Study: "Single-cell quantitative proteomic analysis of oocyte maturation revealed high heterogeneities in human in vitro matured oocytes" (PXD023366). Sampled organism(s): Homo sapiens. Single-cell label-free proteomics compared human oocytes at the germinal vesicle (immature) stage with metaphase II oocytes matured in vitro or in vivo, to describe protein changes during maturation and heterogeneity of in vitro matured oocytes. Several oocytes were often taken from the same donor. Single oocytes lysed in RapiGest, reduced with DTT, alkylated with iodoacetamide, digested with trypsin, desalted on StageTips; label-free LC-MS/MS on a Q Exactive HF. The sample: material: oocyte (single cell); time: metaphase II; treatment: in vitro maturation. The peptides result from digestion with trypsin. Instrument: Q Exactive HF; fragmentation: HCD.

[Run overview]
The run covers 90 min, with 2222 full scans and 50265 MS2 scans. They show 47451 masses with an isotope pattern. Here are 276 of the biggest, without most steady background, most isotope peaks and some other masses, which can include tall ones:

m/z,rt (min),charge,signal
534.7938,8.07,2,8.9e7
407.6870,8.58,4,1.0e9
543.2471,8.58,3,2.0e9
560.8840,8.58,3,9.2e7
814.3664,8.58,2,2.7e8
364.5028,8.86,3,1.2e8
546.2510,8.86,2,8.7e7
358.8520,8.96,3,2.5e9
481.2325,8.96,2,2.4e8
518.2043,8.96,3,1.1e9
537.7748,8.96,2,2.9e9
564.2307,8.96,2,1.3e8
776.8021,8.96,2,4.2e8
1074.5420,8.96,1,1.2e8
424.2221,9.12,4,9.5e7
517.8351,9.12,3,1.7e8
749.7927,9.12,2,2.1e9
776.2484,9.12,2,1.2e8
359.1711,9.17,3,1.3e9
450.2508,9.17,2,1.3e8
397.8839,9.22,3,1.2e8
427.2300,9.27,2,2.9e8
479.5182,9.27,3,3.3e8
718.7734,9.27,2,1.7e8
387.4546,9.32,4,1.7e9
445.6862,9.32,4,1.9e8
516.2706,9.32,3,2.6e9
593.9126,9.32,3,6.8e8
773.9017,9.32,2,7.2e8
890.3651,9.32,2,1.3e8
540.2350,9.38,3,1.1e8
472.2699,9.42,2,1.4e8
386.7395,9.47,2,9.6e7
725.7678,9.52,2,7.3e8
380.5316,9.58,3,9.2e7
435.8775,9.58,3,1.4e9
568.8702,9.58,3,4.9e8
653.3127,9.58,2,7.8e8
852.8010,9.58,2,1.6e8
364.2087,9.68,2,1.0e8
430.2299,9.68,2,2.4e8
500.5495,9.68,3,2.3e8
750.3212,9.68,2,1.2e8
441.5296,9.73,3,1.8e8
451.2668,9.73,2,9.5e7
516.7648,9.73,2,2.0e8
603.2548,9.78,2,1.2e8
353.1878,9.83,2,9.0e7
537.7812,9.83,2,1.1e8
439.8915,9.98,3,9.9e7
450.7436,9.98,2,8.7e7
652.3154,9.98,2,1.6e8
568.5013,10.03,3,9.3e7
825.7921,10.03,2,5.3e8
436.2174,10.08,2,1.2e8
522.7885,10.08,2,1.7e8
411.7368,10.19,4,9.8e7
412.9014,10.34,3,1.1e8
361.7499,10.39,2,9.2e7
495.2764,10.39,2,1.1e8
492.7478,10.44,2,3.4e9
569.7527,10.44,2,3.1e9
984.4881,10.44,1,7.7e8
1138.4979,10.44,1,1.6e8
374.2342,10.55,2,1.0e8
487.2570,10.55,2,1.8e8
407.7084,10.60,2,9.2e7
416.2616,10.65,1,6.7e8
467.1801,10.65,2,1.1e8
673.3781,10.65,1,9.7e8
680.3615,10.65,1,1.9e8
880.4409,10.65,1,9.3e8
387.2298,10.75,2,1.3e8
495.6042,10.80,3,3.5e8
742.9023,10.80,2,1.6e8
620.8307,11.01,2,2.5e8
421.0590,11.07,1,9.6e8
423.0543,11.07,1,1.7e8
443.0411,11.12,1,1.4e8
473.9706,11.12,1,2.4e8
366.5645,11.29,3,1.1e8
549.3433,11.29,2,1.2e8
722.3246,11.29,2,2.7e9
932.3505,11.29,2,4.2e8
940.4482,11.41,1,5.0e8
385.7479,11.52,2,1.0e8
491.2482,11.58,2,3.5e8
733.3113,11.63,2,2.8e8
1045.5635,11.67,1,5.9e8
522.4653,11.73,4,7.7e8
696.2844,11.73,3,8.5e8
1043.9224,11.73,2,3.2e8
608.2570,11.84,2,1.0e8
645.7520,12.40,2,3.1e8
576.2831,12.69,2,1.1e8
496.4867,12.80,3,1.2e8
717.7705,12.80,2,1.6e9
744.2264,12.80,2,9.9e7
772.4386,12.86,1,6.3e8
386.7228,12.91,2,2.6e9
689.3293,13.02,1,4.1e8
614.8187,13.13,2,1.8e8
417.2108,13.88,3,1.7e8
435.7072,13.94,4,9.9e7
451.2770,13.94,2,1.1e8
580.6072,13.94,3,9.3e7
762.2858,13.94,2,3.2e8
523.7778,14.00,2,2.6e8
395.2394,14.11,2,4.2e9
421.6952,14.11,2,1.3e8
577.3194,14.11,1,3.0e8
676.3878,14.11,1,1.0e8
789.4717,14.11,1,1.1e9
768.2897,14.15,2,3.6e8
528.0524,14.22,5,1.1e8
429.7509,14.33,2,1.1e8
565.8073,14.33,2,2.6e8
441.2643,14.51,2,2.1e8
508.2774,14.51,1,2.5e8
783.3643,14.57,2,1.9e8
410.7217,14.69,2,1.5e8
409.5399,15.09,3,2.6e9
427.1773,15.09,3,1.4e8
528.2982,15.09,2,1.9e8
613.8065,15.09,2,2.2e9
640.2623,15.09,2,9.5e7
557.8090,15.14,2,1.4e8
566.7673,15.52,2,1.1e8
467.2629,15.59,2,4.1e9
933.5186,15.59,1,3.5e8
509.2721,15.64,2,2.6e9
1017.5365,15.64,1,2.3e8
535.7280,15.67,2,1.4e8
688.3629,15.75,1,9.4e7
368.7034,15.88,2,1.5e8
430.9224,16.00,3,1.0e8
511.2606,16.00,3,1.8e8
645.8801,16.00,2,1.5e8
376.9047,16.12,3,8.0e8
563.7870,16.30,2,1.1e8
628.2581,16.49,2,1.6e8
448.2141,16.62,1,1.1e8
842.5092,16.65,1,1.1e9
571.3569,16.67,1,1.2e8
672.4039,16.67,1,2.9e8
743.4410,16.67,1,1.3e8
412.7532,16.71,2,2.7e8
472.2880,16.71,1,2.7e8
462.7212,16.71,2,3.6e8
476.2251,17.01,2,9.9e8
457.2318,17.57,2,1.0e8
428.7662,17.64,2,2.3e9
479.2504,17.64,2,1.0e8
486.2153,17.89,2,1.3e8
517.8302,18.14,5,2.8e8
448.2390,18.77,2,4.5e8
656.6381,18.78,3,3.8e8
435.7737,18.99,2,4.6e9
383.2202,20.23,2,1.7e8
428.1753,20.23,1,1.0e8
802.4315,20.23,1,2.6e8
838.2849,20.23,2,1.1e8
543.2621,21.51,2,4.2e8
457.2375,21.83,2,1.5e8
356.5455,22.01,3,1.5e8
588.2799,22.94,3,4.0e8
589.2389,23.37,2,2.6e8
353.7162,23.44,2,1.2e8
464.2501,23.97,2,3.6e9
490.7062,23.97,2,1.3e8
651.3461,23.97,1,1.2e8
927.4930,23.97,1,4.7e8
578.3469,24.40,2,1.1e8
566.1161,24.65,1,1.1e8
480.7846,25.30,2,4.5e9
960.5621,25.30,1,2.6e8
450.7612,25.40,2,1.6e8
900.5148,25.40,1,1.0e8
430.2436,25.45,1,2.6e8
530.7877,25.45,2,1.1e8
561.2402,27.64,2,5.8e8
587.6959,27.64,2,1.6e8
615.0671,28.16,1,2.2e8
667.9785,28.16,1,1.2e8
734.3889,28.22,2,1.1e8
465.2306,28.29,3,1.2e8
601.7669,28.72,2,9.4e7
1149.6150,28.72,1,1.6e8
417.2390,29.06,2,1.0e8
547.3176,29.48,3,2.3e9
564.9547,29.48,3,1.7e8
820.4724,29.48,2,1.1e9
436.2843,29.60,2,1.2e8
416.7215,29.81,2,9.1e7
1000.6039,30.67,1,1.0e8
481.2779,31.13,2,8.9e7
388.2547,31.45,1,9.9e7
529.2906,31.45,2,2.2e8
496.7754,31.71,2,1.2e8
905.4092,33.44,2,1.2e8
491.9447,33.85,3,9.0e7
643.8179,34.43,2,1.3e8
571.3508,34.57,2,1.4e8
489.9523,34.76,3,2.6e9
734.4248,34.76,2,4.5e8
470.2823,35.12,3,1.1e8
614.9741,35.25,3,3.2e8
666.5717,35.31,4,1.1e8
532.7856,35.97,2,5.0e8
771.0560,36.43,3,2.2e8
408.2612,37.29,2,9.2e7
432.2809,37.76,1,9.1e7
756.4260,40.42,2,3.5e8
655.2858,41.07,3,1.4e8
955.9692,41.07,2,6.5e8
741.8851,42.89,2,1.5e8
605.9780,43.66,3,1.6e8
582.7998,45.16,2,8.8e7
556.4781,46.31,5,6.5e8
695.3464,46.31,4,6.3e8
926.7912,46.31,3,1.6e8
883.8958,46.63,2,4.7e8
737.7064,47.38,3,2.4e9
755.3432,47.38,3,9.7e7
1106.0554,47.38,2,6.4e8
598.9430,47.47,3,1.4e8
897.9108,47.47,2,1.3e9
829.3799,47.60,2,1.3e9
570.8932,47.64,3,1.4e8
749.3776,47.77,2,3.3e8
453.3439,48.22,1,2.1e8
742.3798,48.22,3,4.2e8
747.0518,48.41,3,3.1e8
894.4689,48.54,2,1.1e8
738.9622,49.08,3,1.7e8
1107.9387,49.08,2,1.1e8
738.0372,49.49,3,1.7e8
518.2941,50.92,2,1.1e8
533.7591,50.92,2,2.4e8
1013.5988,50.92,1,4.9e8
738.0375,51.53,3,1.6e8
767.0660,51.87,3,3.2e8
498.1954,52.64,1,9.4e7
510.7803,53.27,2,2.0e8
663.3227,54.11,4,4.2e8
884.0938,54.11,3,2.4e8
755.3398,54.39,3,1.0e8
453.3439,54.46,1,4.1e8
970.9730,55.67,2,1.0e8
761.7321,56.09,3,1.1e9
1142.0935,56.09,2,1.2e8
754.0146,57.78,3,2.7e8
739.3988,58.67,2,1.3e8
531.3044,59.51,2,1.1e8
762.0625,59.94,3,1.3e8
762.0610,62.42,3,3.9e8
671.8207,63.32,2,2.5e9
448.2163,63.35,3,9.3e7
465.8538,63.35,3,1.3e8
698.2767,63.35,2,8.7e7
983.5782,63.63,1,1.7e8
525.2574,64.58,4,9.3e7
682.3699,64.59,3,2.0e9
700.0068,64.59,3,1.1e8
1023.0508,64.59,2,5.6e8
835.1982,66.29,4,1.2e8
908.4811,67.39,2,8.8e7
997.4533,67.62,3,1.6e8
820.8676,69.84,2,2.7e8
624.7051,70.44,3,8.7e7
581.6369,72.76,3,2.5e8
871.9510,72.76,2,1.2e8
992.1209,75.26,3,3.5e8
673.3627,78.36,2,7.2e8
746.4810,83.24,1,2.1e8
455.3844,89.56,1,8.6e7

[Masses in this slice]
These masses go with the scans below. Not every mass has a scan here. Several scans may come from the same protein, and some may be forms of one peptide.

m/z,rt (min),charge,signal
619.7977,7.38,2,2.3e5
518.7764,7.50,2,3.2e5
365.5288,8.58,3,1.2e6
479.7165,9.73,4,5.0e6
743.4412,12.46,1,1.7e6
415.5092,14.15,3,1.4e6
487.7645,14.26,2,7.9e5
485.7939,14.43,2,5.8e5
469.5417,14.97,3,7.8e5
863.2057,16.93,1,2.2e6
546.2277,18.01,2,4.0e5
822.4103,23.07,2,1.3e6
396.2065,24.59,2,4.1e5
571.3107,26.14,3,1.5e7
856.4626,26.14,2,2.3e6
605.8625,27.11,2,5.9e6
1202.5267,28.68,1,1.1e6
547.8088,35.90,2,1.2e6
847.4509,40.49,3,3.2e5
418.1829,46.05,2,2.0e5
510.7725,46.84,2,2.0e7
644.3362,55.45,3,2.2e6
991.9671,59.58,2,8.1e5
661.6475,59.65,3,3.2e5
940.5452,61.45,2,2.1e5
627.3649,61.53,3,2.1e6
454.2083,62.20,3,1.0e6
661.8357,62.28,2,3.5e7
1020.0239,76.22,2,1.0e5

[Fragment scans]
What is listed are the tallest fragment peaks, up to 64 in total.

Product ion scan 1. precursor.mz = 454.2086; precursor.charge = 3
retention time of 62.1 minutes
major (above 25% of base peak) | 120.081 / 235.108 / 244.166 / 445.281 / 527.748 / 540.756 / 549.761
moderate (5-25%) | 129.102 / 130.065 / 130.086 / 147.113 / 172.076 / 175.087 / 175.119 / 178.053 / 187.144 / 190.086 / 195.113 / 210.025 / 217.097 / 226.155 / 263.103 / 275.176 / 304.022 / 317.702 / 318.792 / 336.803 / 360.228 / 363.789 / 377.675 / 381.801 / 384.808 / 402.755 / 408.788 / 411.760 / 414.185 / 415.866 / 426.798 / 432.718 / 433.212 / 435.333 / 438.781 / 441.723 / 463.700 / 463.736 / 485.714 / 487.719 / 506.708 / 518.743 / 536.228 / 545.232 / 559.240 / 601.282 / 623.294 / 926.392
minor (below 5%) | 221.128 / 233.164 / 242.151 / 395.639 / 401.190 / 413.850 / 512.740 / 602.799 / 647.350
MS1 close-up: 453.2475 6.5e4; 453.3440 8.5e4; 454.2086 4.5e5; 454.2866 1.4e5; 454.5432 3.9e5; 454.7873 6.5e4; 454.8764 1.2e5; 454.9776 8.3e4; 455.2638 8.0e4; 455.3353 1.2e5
Peptide: DFGDLSFTPVPK + a calcium ion in place of two protons (+37.947 Da) (site open), tentative
Protein: Arginase-2, mitochondrial (ARG2, P78540), if the peptide is right
Ion assignments:
imm(F)	120.081
y(1)-H2O	129.102
y(1)-NH3	130.086
y(1)	147.113
y(2)-H2O	226.155
a(2)	235.108
y(2)	244.166
b(2)	263.103
y(11) 3+	415.866
y(9)-NH3 2+	512.740
y(10)-H2O 2+	540.756
y(10) 2+	549.761
y(11) 2+	623.294

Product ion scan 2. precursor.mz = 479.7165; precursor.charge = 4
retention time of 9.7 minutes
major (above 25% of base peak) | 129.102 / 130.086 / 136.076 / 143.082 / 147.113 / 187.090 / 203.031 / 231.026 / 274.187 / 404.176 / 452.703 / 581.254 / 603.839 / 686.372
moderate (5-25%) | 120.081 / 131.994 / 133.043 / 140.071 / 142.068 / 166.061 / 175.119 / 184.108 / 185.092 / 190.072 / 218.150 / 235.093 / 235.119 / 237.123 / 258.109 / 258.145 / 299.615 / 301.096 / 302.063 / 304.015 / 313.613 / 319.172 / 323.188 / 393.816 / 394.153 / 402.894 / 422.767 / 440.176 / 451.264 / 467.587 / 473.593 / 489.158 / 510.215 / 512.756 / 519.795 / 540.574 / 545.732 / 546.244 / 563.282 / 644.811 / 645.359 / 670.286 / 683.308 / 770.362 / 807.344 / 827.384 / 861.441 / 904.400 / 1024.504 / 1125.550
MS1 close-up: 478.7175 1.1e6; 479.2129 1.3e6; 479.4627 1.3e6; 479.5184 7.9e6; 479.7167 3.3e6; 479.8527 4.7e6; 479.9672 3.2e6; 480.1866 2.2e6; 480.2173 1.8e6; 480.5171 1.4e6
Peptide: MMNGGHYTYSENRVEK, firm
Protein: Parkinson disease protein 7 (PARK7, Q99497)
Ion assignments:
y(1)-H2O	129.102
y(1)-NH3	130.086
imm(Y)	136.076
y(1)	147.113
a(2)	235.093
y(2)-H2O	258.145
y(5) 2+	323.188
y(8) 2+	512.756
y(9) 2+	563.282
y(10) 2+	644.811
y(13) 2+	770.362
y(14) 2+	827.384
y(7)	861.441
y(8)	1024.504
y(9)	1125.550

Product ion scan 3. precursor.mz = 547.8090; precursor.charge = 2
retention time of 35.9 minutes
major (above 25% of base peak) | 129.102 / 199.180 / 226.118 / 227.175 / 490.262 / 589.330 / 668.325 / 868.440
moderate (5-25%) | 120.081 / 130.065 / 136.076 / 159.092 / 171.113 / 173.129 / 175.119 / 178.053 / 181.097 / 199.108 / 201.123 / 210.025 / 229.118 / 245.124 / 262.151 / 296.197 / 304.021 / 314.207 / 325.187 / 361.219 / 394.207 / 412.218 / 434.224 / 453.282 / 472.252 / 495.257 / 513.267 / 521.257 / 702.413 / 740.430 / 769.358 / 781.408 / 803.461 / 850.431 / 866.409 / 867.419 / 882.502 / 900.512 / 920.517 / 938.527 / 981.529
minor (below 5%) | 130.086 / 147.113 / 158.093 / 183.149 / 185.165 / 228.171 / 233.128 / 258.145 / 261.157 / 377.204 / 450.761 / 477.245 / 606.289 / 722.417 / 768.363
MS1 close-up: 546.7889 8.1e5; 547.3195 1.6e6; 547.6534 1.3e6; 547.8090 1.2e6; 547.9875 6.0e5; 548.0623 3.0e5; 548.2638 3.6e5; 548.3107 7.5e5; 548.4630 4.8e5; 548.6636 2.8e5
Peptide: IISIFSGTEK, firm
Protein: Serine/threonine-protein kinase PAK 2 (PAK2, Q13177)
Ion assignments:
imm(F)	120.081
y(1)-H2O	129.102
y(1)-NH3	130.086
y(1)	147.113
a(2)	199.180
b(2)	227.175
y(2)-H2O	258.145
b(3)-H2O	296.197
b(3)	314.207
y(3)	377.204
y(4)	434.224
y(5)	521.257
y(6)	668.325
y(7)	781.408
y(8)-H2O	850.431
y(8)	868.440
y(9)	981.529
Apparently also in the isolation window: KVPQVSTPTLVEVSR (3+, m/z 547.32): y(1) 175.119, b(2) 228.171, y(2) 262.151, y(3) 361.219, b(4) 453.282, y(4) 490.262, y(5) 589.330, y(6) 702.413, b(7) 740.430, y(7) 803.461, y(8) 900.512, b(9) 938.527

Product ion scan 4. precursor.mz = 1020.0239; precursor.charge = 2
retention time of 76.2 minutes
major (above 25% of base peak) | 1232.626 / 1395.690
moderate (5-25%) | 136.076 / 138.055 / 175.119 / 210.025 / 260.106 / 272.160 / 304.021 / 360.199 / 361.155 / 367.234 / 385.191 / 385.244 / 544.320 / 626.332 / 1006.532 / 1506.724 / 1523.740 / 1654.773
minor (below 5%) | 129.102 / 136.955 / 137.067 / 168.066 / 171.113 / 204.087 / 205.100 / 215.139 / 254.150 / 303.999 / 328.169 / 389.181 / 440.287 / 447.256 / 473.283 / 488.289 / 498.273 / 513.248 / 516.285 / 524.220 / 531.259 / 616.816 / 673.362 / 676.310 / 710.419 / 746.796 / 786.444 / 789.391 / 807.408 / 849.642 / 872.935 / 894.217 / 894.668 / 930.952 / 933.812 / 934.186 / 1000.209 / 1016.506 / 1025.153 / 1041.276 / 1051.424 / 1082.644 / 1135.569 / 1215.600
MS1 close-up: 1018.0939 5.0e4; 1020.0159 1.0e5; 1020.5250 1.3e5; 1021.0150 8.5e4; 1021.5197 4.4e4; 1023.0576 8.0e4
Peptide: LGLTMQYPEGYLEALANR, good
Protein: E3 ubiquitin-protein ligase UHRF1 (UHRF1, Q96T88)
Ion assignments:
imm(Y)	136.076
b(2)	171.113
y(1)	175.119
LT internal	215.139
GLT-H2O internal	254.150
MQ internal	260.106
GLT internal	272.160
y(3)	360.199
TMQ internal	361.155
b(4)-H2O	367.234
b(4)	385.244
QYP internal	389.181
y(4)	473.283
a(5)	488.289
b(5)-H2O	498.273
b(5)	516.285
TMQY internal	524.220
y(5)	544.320
y(11) 2+	616.816
b(6)-H2O	626.332
y(6)	673.362
y(7)	786.444
b(7)-H2O	789.391
b(7)	807.408
y(9)	1006.532
y(10)	1135.569
y(11)-NH3	1215.600
y(11)	1232.626
y(12)	1395.690
y(13)-NH3	1506.724
y(13)	1523.740
y(14)	1654.773

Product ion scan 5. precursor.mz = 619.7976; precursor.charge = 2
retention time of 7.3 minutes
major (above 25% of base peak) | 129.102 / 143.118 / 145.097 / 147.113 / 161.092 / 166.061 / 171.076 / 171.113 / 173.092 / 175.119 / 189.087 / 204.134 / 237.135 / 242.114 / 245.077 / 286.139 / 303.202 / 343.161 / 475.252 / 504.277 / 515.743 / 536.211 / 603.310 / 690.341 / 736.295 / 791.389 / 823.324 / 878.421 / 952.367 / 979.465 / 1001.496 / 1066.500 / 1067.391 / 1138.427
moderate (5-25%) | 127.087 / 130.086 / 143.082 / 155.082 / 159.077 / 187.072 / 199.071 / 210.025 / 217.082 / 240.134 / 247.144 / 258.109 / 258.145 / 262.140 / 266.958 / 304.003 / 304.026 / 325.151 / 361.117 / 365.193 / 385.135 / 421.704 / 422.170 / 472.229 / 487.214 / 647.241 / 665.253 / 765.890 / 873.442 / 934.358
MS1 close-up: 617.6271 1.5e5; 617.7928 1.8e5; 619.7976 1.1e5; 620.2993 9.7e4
Peptide: ATSTSTSGAGDVGK, firm
Protein: MAP7 domain-containing protein 2 (MAP7D2, Q96T17)
Ion assignments:
y(1)-H2O	129.102
y(1)-NH3	130.086
a(2)	145.097
y(1)	147.113
b(2)-H2O	155.082
b(2)	173.092
y(2)	204.134
b(3)-H2O	242.114
y(3)	303.202
b(4)-H2O	343.161
y(5)	475.252
y(7)	603.310
y(8)	690.341
y(9)	791.389
y(10)	878.421
y(11)	979.465
y(12)	1066.500

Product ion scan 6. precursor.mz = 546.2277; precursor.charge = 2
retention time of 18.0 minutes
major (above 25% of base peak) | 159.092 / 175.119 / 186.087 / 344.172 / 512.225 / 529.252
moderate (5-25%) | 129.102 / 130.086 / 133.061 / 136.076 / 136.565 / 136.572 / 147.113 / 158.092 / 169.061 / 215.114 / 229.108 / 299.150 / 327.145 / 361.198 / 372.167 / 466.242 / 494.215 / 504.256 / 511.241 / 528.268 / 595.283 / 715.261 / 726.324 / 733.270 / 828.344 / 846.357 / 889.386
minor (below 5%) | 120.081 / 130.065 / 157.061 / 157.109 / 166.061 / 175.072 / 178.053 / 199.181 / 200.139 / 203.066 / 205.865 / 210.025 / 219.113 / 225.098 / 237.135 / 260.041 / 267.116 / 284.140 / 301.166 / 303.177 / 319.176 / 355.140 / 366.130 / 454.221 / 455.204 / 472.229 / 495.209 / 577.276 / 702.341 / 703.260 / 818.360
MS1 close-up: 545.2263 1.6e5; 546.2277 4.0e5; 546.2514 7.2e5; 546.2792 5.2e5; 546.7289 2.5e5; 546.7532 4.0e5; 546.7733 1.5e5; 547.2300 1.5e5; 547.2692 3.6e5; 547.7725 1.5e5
Peptide: SDYMEYAGR, firm
Protein: UDP-N-acetylglucosamine transferase subunit ALG13 (ALG13, Q9NP73)
Ion assignments:
imm(Y)	136.076
y(1)-H2O	157.109
y(1)-NH3	158.092
a(2)	175.072
y(1)	175.119
b(2)	203.066
y(2)-NH3	215.114
y(3)	303.177
b(3)	366.130
y(4)	466.242
y(5)-H2O	577.276
y(5)	595.283
y(6)	726.324
y(7)	889.386

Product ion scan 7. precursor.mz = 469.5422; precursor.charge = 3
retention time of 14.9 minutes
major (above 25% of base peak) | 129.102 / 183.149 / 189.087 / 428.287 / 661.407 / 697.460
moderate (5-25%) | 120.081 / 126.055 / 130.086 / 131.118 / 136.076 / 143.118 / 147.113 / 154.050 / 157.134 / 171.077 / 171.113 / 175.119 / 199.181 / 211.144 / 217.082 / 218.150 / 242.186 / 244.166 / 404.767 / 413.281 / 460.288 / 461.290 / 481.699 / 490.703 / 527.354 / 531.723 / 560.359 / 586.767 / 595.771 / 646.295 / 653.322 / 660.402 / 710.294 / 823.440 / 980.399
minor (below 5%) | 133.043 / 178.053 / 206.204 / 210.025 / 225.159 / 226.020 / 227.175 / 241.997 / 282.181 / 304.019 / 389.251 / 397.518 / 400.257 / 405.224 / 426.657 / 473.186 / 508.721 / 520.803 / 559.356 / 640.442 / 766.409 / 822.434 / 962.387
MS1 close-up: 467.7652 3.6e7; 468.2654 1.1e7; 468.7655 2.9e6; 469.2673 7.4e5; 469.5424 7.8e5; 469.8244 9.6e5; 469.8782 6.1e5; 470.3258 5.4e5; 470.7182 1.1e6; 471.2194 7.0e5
Peptide: SEPIPESNDGPVK plus a calcium ion in place of two protons (+37.947 Da), site not determined, tentative
Protein: Protein disulfide-isomerase A3 (PDIA3, P30101), if the peptide is right
Ion assignments:
y(1)-H2O	129.102
y(1)-NH3	130.086
y(1)	147.113
a(2)	189.087
b(2)	217.082
y(11) 3+	397.518
y(4)	400.257
y(9)-H2O 2+	481.699
y(9) 2+	490.703
y(11)-H2O 2+	586.767
y(11) 2+	595.771
y(9)-H2O	962.387
y(9)	980.399

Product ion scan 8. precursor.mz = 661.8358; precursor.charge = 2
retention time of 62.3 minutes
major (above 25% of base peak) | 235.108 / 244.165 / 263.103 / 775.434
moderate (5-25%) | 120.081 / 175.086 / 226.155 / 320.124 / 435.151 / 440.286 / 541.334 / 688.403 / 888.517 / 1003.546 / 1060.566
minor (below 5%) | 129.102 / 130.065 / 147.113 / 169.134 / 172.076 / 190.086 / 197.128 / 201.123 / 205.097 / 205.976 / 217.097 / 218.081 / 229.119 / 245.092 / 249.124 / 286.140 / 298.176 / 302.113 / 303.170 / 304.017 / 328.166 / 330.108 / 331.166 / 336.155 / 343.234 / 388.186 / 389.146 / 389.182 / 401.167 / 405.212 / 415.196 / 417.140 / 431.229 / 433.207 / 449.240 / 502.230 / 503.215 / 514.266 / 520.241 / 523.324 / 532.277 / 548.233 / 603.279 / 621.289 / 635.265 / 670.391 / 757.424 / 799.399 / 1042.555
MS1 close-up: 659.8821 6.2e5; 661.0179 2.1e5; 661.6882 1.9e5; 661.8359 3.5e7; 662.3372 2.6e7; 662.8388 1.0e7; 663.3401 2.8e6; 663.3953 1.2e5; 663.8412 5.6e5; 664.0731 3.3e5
Peptide: DFGDLSFTPVPK, firm
Protein: Arginase-2, mitochondrial (ARG2, P78540)
Ion assignments:
imm(F)	120.081
y(1)-H2O	129.102
y(1)	147.113
PV-CO internal	169.134
PV internal	197.128
LS internal	201.123
FG internal	205.097
y(2)-H2O	226.155
DL internal	229.119
a(2)	235.108
y(2)	244.165
b(2)-H2O	245.092
FT internal	249.124
b(2)	263.103
GDL internal	286.140
TPV internal	298.176
b(3)-H2O	302.113
b(3)	320.124
SFT internal	336.155
y(3)	343.234
b(4)-H2O	417.140
FGDL internal	433.207
b(4)	435.151
y(4)	440.286
LSFT internal	449.240
a(5)	520.241
y(5)-H2O	523.324
y(5)	541.334
b(5)	548.233
b(6)	635.265
y(6)-H2O	670.391
y(6)	688.403
y(7)-H2O	757.424
y(7)	775.434
y(8)	888.517
y(9)	1003.546
y(10)-H2O	1042.555
y(10)	1060.566

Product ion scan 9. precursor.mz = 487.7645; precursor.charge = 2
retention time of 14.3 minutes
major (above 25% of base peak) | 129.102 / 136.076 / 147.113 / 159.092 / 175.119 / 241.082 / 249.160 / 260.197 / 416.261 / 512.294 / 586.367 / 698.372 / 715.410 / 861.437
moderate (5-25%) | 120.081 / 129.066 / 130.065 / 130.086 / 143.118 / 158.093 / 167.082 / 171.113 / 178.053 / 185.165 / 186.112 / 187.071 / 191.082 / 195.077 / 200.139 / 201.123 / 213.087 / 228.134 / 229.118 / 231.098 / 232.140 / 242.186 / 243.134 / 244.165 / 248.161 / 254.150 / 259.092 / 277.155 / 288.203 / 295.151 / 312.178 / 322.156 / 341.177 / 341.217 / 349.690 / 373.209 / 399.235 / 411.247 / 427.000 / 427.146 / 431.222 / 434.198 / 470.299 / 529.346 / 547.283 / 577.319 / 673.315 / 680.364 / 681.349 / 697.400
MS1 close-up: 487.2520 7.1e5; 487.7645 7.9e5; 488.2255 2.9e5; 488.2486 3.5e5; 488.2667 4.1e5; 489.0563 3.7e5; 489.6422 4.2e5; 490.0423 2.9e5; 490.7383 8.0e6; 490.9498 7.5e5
Peptide: IYWTVHR, firm
Protein: Protein C3orf33 (C3orf33, Q6P1S2) (or a close relative)
Ion assignments:
imm(Y)	136.076
y(1)-NH3	158.093
imm(W)	159.092
y(1)	175.119
TV internal	201.123
a(2)	249.160
b(2)	277.155
y(2)-NH3	295.151
y(2)	312.178
y(5)-NH3 2+	341.177
y(5) 2+	349.690
y(3)	411.247
y(6) 2+	431.222
y(4)	512.294
y(5)-H2O	680.364
y(5)-NH3	681.349
y(5)	698.372
y(6)	861.437

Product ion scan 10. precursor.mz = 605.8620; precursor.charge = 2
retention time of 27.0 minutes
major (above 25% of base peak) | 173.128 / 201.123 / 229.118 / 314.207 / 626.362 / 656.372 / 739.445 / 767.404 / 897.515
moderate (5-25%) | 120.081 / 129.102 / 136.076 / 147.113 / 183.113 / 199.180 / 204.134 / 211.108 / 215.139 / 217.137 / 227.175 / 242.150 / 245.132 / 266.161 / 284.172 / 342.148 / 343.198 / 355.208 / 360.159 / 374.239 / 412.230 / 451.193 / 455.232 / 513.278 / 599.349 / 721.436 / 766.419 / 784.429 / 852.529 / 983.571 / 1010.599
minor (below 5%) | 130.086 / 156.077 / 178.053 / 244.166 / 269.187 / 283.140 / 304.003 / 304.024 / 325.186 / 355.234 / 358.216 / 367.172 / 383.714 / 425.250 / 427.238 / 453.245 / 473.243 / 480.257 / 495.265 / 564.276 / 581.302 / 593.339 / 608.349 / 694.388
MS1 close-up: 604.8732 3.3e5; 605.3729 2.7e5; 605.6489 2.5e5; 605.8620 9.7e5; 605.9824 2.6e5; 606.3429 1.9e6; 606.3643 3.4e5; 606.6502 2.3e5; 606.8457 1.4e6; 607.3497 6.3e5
Peptide: TVIIQGPQGIGK, firm
Protein: NACHT, LRR and PYD domains-containing protein 4 (NLRP4, Q96MN2)
Ion assignments:
y(1)-H2O	129.102
y(1)-NH3	130.086
y(1)	147.113
a(2)	173.128
b(2)-H2O	183.113
II-CO internal	199.180
b(2)	201.123
y(2)	204.134
II internal	227.175
IQ internal	242.150
QGP internal	283.140
b(3)	314.207
IIQ internal	355.234
y(4)	374.239
PQGIG internal	453.245
y(6)	599.349
y(7)	656.372
y(8)-NH3	767.404
y(8)	784.429
y(9)	897.515
y(10)	1010.599

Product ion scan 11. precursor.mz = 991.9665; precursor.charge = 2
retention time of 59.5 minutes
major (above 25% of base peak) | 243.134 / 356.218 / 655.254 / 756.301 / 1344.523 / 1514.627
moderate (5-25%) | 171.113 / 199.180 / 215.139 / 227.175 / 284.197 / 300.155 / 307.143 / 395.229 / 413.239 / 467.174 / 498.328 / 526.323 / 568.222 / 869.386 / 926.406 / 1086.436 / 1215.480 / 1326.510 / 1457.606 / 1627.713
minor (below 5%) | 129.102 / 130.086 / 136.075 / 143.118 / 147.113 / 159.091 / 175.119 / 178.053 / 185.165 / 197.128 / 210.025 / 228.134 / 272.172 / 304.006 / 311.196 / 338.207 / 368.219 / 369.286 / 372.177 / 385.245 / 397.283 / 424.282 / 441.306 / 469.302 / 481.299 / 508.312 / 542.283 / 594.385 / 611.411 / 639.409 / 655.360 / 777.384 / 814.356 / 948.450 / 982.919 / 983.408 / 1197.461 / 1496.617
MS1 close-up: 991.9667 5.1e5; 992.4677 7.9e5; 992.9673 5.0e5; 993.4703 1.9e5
Peptide: LEILGLEEC[Carbamidomethyl]GLTSTC[Carbamidomethyl]C[Carbamidomethyl]K, firm
Protein: NACHT, LRR and PYD domains-containing protein 4 (NLRP4, Q96MN2)
Ion assignments:
y(1)-H2O	129.102
y(1)-NH3	130.086
LG-CO internal	143.118
y(1)	147.113
LG internal	171.113
IL-CO internal	199.180
a(2)	215.139
IL internal	227.175
b(2)	243.134
ILG internal	284.197
GLE internal	300.155
y(2)	307.143
b(3)-H2O	338.207
b(3)	356.218
LEE internal	372.177
ILGL internal	397.283
EILG internal	413.239
a(4)	441.306
y(3)	467.174
b(4)	469.302
a(5)	498.328
b(5)-H2O	508.312
b(5)	526.323
y(4)	568.222
a(6)	611.411
b(6)	639.409
y(5)	655.254
y(6)	756.301
y(14) 2+	814.356
y(7)	869.386
y(8)	926.406
y(9)	1086.436
y(10)-H2O	1197.461
y(10)	1215.480
y(11)-H2O	1326.510
y(11)	1344.523
y(12)	1457.606
y(13)-H2O	1496.617
y(13)	1514.627
y(14)	1627.713

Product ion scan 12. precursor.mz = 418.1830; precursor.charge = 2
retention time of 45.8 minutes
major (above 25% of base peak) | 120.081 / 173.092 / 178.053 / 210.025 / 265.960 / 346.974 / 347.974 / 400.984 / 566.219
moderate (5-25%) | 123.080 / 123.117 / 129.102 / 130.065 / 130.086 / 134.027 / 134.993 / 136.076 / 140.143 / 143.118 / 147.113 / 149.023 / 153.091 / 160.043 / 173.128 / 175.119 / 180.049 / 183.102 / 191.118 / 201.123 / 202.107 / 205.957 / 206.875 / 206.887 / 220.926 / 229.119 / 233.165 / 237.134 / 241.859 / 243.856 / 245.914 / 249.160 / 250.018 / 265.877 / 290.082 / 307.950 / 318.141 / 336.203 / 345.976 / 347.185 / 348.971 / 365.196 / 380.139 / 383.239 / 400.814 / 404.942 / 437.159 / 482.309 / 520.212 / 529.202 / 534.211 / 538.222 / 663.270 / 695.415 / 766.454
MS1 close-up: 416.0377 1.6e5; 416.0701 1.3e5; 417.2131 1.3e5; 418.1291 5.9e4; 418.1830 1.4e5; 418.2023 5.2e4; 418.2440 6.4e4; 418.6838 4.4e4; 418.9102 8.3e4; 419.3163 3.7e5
Peptide: [Gln->pyro-Glu]-QMHWPPG, good
Protein: Adenosine 5'-monophosphoramidase HINT1 (HINT1, P49773)
Ion assignments:
y(2)	173.092
b(3)	380.139
a(4)	538.222
b(4)	566.219
b(5)	663.270
Apparently also in the isolation window: LDLFANVVHVK (3+, m/z 418.91): y(1) 147.113, b(2) 229.119, y(3) 383.239, y(4) 482.309, y(6) 695.415, y(7) 766.454

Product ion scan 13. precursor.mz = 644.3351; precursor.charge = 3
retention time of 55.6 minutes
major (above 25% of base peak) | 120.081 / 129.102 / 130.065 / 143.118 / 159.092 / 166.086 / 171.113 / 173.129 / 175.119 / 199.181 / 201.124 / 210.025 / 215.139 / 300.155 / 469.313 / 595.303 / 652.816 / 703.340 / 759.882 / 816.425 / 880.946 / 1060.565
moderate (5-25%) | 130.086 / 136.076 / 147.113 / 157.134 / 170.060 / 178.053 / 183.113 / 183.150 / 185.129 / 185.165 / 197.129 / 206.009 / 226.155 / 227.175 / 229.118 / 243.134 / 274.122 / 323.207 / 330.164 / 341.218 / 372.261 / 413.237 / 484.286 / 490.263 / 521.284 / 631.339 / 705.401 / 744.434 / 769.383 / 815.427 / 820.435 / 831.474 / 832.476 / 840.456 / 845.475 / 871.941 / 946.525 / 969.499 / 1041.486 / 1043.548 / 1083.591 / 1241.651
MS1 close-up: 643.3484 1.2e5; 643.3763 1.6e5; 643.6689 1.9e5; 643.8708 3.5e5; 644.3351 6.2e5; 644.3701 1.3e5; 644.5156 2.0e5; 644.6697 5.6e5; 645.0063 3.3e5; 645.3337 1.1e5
Peptide: GIEILTDMSRPVELSDR, firm
Protein: T-complex protein 1 subunit delta (CCT4, P50991)
Ion assignments:
a(2)	143.118
b(2)	171.113
y(1)	175.119
b(3)	300.155
LTD internal	330.164
b(4)	413.237
y(4)	490.263
y(10) 2+	595.303
y(11) 2+	652.816
y(12) 2+	703.340
y(13) 2+	759.882
y(7)	815.427
y(14) 2+	816.425
y(15)-H2O 2+	871.941
y(15) 2+	880.946

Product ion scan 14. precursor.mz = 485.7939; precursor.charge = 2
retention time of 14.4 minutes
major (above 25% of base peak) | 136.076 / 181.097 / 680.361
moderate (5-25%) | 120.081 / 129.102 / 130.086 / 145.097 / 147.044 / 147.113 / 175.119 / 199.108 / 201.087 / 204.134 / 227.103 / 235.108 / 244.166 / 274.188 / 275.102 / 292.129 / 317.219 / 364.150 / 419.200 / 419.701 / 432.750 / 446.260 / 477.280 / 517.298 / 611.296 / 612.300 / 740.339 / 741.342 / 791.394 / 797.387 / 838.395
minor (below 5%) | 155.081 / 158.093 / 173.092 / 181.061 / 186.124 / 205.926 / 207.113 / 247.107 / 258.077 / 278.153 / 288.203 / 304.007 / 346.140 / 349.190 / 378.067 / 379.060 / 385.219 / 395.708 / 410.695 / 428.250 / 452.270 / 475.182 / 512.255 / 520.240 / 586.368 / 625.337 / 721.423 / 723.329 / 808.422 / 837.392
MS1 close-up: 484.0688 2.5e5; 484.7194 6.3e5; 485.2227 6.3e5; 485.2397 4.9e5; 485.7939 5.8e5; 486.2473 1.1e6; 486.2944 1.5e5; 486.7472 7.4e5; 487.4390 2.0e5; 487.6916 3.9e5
Peptide: RLDLQGIR, fair; or LRDVQALR, speculative
Protein: Tetratricopeptide repeat protein 17 (TTC17, Q96AE7), if the peptide is right
Ion assignments, assuming the first:
y(1)-NH3	158.093
y(1)	175.119
y(2)	288.203
b(3)	385.219
parent-NH3 2+	477.280
y(5)	586.368
Apparently also in the isolation window: YQYAELGK (2+, m/z 486.25): y(1) 147.113, y(2) 204.134, b(2) 292.129, y(3) 317.219, y(4) 446.260, y(5) 517.298, y(6) 680.361, y(7) 808.422

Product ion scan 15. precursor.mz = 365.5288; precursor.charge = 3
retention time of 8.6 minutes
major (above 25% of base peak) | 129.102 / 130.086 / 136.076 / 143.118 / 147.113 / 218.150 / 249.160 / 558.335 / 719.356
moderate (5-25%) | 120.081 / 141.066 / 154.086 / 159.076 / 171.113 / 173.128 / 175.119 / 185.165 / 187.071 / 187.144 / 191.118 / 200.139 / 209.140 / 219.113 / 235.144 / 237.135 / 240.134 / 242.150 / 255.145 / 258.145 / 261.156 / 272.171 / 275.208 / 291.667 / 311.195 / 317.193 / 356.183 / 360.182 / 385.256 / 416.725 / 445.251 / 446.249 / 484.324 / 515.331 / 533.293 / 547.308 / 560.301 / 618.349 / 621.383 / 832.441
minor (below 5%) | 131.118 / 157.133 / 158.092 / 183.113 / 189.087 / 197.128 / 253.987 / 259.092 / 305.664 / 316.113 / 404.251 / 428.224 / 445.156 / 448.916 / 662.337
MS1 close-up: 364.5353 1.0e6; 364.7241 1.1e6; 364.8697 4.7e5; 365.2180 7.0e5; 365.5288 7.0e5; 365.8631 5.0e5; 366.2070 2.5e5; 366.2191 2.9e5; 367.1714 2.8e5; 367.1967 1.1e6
Peptide: VYIGEEEKK, firm
Protein: Phosphatidylinositol 5-phosphate 4-kinase type-2 gamma (PIP4K2C, Q8TBX8)
Ion assignments:
y(1)-H2O	129.102
y(1)-NH3	130.086
imm(Y)	136.076
y(1)	147.113
a(2)	235.144
y(4)-H2O 2+	258.145
y(2)	275.208
GEE internal	316.113
y(6) 2+	360.182
y(3)	404.251
y(7) 2+	416.725
GEEE internal	445.156
y(4)	533.293
y(5)	662.337
y(6)	719.356
y(7)	832.441

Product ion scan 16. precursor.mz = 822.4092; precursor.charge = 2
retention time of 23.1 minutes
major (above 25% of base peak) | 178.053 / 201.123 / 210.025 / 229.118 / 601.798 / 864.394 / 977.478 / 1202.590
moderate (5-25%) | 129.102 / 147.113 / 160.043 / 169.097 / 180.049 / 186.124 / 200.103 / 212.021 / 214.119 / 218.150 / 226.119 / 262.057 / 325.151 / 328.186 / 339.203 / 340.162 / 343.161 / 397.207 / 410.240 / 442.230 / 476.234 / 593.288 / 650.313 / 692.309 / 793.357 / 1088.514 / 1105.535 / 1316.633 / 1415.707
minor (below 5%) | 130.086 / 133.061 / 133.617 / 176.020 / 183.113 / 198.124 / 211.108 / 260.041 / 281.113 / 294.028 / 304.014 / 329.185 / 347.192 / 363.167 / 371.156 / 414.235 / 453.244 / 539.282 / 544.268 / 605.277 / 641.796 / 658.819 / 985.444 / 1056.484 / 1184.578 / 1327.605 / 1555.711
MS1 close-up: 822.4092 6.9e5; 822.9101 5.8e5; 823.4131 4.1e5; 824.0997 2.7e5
Peptide: VEVNPQLATSEEEAK, firm
Protein: Arginase-2, mitochondrial (ARG2, P78540)
Ion assignments:
y(1)-H2O	129.102
y(1)-NH3	130.086
y(1)	147.113
VN-CO internal	186.124
PQ-CO internal	198.124
a(2)	201.123
b(2)-H2O	211.108
VN internal	214.119
y(2)	218.150
PQ internal	226.119
b(2)	229.118
EVN-H2O internal	325.151
b(3)	328.186
y(3)-H2O	329.185
PQL internal	339.203
NPQ internal	340.162
EVN internal	343.161
y(3)	347.192
PQLA internal	410.240
a(4)	414.235
b(4)	442.230
NPQL internal	453.244
y(4)	476.234
b(5)	539.282
y(10)-H2O 2+	544.268
y(11)-NH3 2+	593.288
y(11) 2+	601.798
y(5)	605.277
b(6)-NH3	650.313
y(12) 2+	658.819
y(6)	692.309
y(7)	793.357
y(8)	864.394
y(9)	977.478
y(10)-NH3	1088.514
y(10)	1105.535
y(11)-H2O	1184.578
y(11)	1202.590
y(12)	1316.633
y(13)	1415.707

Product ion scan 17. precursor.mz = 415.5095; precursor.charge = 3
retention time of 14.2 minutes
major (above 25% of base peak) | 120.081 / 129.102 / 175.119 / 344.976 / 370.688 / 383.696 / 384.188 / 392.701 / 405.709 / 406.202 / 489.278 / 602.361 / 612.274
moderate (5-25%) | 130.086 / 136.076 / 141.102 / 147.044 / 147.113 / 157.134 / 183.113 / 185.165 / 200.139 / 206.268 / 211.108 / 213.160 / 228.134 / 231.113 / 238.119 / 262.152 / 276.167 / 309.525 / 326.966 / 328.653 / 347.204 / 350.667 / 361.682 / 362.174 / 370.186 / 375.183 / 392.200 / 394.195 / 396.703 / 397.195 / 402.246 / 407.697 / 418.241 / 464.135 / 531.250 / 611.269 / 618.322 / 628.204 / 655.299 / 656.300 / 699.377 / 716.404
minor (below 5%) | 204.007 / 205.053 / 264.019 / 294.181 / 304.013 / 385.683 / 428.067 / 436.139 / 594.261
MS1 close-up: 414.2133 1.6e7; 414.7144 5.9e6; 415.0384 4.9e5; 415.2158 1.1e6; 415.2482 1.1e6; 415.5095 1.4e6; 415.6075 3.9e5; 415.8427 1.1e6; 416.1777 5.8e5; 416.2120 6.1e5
Peptide: LAPEYEAAATR with an iron(III) ion in place of three protons (+52.911 Da) (unlocalised), tentative
Protein: Protein disulfide-isomerase A3 (PDIA3, P30101), if the peptide is right
Ion assignments:
imm(Y)	136.076
a(2)	157.134
y(1)	175.119
y(2)	276.167
y(3)	347.204
y(4)	418.241
a(4)	436.139
b(4)	464.135
y(5)	489.278
y(6)	618.322

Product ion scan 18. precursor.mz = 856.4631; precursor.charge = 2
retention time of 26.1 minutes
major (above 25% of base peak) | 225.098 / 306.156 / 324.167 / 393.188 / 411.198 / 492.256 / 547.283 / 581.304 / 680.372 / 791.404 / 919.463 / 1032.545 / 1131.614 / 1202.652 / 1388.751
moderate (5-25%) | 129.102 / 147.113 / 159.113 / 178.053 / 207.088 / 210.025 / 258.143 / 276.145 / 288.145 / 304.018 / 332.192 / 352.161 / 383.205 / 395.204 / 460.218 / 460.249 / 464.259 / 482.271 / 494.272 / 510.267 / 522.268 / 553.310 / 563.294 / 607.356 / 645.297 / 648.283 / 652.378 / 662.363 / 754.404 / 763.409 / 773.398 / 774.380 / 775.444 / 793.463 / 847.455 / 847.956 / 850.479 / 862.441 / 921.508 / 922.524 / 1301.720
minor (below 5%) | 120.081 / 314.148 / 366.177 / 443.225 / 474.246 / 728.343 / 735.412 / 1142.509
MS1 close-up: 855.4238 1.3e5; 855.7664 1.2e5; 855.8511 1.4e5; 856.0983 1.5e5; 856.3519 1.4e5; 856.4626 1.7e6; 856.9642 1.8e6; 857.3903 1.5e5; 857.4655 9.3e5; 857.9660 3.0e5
Peptide: SVHSVAVIGAPFSQGQK, firm
Protein: Arginase-2, mitochondrial (ARG2, P78540)
Ion assignments:
imm(F)	120.081
y(1)-H2O	129.102
y(1)	147.113
a(2)	159.113
HS-H2O internal	207.088
HS internal	225.098
y(2)-NH3	258.143
b(3)-H2O	306.156
QGQ internal	314.148
b(3)	324.167
y(3)	332.192
a(4)	383.205
b(4)-H2O	393.188
HSVA internal	395.204
b(4)	411.198
y(4)-NH3	443.225
PFSQ internal	460.218
y(4)	460.249
a(5)	482.271
b(5)-H2O	492.256
b(5)	510.267
y(5)	547.283
a(6)	553.310
b(6)-H2O	563.294
b(6)	581.304
PFSQGQ internal	645.297
a(7)	652.378
b(7)-H2O	662.363
b(7)	680.372
y(15)-H2O 2+	754.404
y(15) 2+	763.409
y(7)-H2O	773.398
y(7)-NH3	774.380
b(8)-H2O	775.444
y(7)	791.404
b(8)	793.463
parent-H2O 2+	847.455
parent-H2O 2+ isotope	847.956
b(9)	850.479
y(8)	862.441
y(9)	919.463
b(10)	921.508
y(10)	1032.545
y(11)	1131.614
y(12)	1202.652
y(13)	1301.720
y(14)	1388.751

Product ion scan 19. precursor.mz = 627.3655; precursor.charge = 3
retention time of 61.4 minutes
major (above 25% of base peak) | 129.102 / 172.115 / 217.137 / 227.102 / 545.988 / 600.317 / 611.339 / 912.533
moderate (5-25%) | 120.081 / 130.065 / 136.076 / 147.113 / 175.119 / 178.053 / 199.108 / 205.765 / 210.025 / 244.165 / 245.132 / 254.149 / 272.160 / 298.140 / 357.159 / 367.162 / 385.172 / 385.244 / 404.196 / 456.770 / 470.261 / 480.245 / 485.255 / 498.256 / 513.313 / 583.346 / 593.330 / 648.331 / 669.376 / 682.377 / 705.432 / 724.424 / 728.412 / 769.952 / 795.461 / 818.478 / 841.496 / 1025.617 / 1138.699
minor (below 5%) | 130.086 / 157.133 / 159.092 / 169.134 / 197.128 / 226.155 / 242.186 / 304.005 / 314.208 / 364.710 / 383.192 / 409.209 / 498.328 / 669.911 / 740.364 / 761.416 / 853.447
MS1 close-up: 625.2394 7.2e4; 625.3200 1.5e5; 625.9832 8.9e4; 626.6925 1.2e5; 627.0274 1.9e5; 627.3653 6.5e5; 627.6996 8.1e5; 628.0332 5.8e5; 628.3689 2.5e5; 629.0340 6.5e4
Peptide: MLPEASLLIAIKPVC[Carbamidomethyl]PK, firm
Protein: NACHT, LRR and PYD domains-containing protein 4 (NLRP4, Q96MN2)
Ion assignments:
y(1)-H2O	129.102
y(1)-NH3	130.086
y(1)	147.113
PV-CO internal	169.134
PV internal	197.128
PE-CO internal	199.108
a(2)	217.137
y(2)-H2O	226.155
PE internal	227.102
IK internal	242.186
y(2)	244.165
b(2)	245.132
ASL-H2O internal	254.149
ASL internal	272.160
PEA internal	298.140
SLL internal	314.208
PVC[Carbamidomethyl] internal	357.159
y(6) 2+	364.710
PEAS internal	385.172
ASLL internal	385.244
y(3)	404.196
y(8) 2+	456.770
y(4)-H2O	485.255
PEASL internal	498.256
y(9) 2+	513.313
y(15) 3+	545.988
y(5)	600.317
PEASLL internal	611.339
y(12) 2+	669.911
y(13) 2+	705.432
y(6)	728.412
y(14) 2+	769.952
y(15) 2+	818.478
y(7)	841.496
y(8)	912.533
y(9)	1025.617
y(10)	1138.699

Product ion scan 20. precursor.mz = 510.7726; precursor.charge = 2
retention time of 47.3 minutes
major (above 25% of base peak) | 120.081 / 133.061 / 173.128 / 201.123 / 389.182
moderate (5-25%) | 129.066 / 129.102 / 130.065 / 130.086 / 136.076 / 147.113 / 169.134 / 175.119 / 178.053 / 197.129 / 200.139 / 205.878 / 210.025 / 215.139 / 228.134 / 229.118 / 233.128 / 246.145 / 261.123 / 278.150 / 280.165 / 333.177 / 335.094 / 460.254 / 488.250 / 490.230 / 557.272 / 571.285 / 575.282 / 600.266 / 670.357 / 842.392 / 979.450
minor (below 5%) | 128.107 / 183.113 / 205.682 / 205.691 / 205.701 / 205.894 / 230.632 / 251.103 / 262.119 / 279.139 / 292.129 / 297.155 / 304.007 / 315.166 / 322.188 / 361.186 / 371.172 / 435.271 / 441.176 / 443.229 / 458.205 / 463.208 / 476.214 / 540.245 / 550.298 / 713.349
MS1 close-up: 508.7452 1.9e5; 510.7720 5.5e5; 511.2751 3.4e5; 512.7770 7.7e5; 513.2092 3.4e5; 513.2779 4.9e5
Peptide: NFVDIVDAK, tentative
Protein: Cytochrome c oxidase assembly factor 1 homolog (COA1, Q9GZY4), if the peptide is right
Ion assignments:
imm(F)	120.081
y(1)-H2O	129.102
y(1)-NH3	130.086
y(1)	147.113
y(2)-H2O	200.139
y(2)-NH3	201.123
b(2)	262.119
y(3)-H2O	315.166
y(3)	333.177
b(3)	361.186
b(4)-H2O	458.205
b(4)	476.214
b(5)-H2O	571.285
b(6)-H2O	670.357

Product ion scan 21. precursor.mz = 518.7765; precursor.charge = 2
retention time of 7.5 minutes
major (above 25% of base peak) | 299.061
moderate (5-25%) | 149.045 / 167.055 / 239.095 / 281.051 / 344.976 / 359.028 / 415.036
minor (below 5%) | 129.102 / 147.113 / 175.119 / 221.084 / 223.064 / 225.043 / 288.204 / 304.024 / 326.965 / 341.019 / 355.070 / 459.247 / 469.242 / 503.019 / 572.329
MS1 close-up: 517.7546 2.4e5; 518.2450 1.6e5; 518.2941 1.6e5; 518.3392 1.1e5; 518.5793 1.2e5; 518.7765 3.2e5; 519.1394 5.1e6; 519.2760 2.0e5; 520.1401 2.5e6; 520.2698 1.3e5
Peptide: VNNHLFHR, good
Protein: Phosphatidylinositol 5-phosphate 4-kinase type-2 gamma (PIP4K2C, Q8TBX8)
Ion assignments:
y(1)	175.119
y(3)	459.247
y(7) 2+	469.242
y(4)	572.329

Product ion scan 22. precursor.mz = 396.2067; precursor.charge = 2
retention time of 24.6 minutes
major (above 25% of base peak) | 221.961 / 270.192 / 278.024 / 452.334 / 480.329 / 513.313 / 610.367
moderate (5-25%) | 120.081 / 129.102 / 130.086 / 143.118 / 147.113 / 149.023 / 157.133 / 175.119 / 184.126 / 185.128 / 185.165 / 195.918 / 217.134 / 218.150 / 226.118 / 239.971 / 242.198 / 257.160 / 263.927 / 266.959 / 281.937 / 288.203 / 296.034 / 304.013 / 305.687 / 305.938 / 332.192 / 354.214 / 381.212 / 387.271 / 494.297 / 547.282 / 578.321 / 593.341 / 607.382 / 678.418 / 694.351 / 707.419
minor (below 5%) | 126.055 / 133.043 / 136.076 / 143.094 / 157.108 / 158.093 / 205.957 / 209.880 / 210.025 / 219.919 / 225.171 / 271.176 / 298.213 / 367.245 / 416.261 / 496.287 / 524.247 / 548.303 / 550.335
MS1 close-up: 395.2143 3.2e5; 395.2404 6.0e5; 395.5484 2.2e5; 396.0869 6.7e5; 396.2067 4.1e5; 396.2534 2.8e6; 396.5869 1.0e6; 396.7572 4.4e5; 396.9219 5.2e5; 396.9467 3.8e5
Relative to scan 18, the neutral mass is about 920.51 Da lighter. Shared peaks include that scan's y(1), y(3) and y(5).
Peptide: PFSQGQK, tentative
Protein: Arginase-2, mitochondrial (ARG2, P78540), if the peptide is right
Ion assignments:
imm(F)	120.081
y(1)-H2O	129.102
y(1)-NH3	130.086
y(1)	147.113
a(2)	217.134
y(2)-H2O	257.160
y(3)	332.192
y(5)	547.282
y(6)	694.351

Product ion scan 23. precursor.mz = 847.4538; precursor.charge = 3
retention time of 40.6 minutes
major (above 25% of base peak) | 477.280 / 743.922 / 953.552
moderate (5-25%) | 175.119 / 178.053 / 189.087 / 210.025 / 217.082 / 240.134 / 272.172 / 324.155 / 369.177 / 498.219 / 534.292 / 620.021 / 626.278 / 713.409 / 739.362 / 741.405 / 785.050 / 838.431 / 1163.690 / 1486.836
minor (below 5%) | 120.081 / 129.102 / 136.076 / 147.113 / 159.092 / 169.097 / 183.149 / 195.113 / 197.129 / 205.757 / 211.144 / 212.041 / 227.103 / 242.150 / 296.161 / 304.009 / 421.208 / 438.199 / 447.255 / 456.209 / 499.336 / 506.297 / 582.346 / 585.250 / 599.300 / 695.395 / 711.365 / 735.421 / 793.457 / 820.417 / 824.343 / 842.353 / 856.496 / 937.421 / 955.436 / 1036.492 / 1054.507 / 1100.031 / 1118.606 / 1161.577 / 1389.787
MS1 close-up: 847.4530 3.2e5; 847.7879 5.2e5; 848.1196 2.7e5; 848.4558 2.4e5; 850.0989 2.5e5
Peptide: SEPAAEEGALVPPEPIPGTAQPVKR, firm
Protein: Tether containing UBX domain for GLUT4 (ASPSCR1, Q9BZE9)
Ion assignments:
PA internal	169.097
y(1)	175.119
PI-CO internal	183.149
a(2)	189.087
PP internal	195.113
VP internal	197.129
PI internal	211.144
b(2)	217.082
EP internal	227.103
PAA internal	240.134
GAL internal	242.150
PPE internal	324.155
EPAA internal	369.177
PPEP internal	421.208
b(5)-H2O	438.199
b(5)	456.209
y(9) 2+	477.280
PAAEE internal	498.219
y(4)	499.336
PPEPI internal	534.292
y(11) 2+	582.346
b(6)	585.250
y(13) 2+	695.395
y(14) 2+	743.922
y(15) 2+	793.457
b(9)-H2O	824.343
b(9)	842.353
y(8)	856.496
b(10)-H2O	937.421
y(9)	953.552
b(10)	955.436
b(11)-H2O	1036.492
b(11)	1054.507
y(11)	1163.690
y(13)	1389.787
y(14)	1486.836

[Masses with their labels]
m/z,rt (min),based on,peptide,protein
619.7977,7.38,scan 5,ATSTSTSGAGDVGK,MAP7D2
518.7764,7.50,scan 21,VNNHLFHR,PIP4K2C
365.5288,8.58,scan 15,VYIGEEEKK,PIP4K2C
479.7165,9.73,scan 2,MMNGGHYTYSENRVEK,PARK7
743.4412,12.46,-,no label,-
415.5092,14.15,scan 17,LAPEYEAAATR with an iron(III) ion in place of three protons (+52.911 Da) (unlocalised) (only a guess),"PDIA3, if the peptide is right"
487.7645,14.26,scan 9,IYWTVHR,C3orf33 (or a close relative)
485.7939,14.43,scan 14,RLDLQGIR (uncertain),"TTC17, if the peptide is right"
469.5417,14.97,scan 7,SEPIPESNDGPVK + a calcium ion in place of two protons (+37.947 Da) (site open) (only a guess),"PDIA3, if the peptide is right"
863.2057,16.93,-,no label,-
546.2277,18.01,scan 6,SDYMEYAGR,ALG13
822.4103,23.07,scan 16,VEVNPQLATSEEEAK,ARG2
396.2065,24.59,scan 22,PFSQGQK (uncertain),"ARG2, if the peptide is right"
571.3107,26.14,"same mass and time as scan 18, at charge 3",SVHSVAVIGAPFSQGQK,ARG2
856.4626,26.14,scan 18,SVHSVAVIGAPFSQGQK,ARG2
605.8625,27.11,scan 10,TVIIQGPQGIGK,NLRP4
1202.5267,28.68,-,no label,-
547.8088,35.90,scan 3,IISIFSGTEK,PAK2
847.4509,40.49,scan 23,SEPAAEEGALVPPEPIPGTAQPVKR,ASPSCR1
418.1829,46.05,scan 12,[Gln->pyro-Glu]-QMHWPPG,HINT1
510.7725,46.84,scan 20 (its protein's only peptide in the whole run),NFVDIVDAK (uncertain),"COA1, if the peptide is right (rests on one peptide)"
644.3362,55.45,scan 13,GIEILTDMSRPVELSDR,CCT4
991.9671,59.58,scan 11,LEILGLEEC[Carbamidomethyl]GLTSTC[Carbamidomethyl]C[Carbamidomethyl]K,NLRP4
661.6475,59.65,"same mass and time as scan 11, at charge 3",LEILGLEEC[Carbamidomethyl]GLTSTC[Carbamidomethyl]C[Carbamidomethyl]K,NLRP4
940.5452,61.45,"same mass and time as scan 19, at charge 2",MLPEASLLIAIKPVC[Carbamidomethyl]PK,NLRP4
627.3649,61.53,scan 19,MLPEASLLIAIKPVC[Carbamidomethyl]PK,NLRP4
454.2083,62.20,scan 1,DFGDLSFTPVPK with a calcium ion in place of two protons (+37.947 Da); the site is not settled (only a guess),"ARG2, if the peptide is right"
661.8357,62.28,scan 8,DFGDLSFTPVPK,ARG2
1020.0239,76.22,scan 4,LGLTMQYPEGYLEALANR,UHRF1

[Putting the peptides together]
- Scans 8, 16 and 18: 3 peptides of Arginase-2, mitochondrial (ARG2, P78540). These scans cover residues 22-38, 67-78 and 295-309 of its 354 residues. Scans 1 and 22 may belong here too.
- Scans 10, 11 and 19: 3 peptides of NACHT, LRR and PYD domains-containing protein 4 (NLRP4, Q96MN2). These scans cover residues 150-161, 269-285 and 895-911 of its 994 residues.
- Scans 15 and 21: 2 peptides of Phosphatidylinositol 5-phosphate 4-kinase type-2 gamma (PIP4K2C, Q8TBX8). These scans cover residues 84-91 and 252-260 of its 421 residues.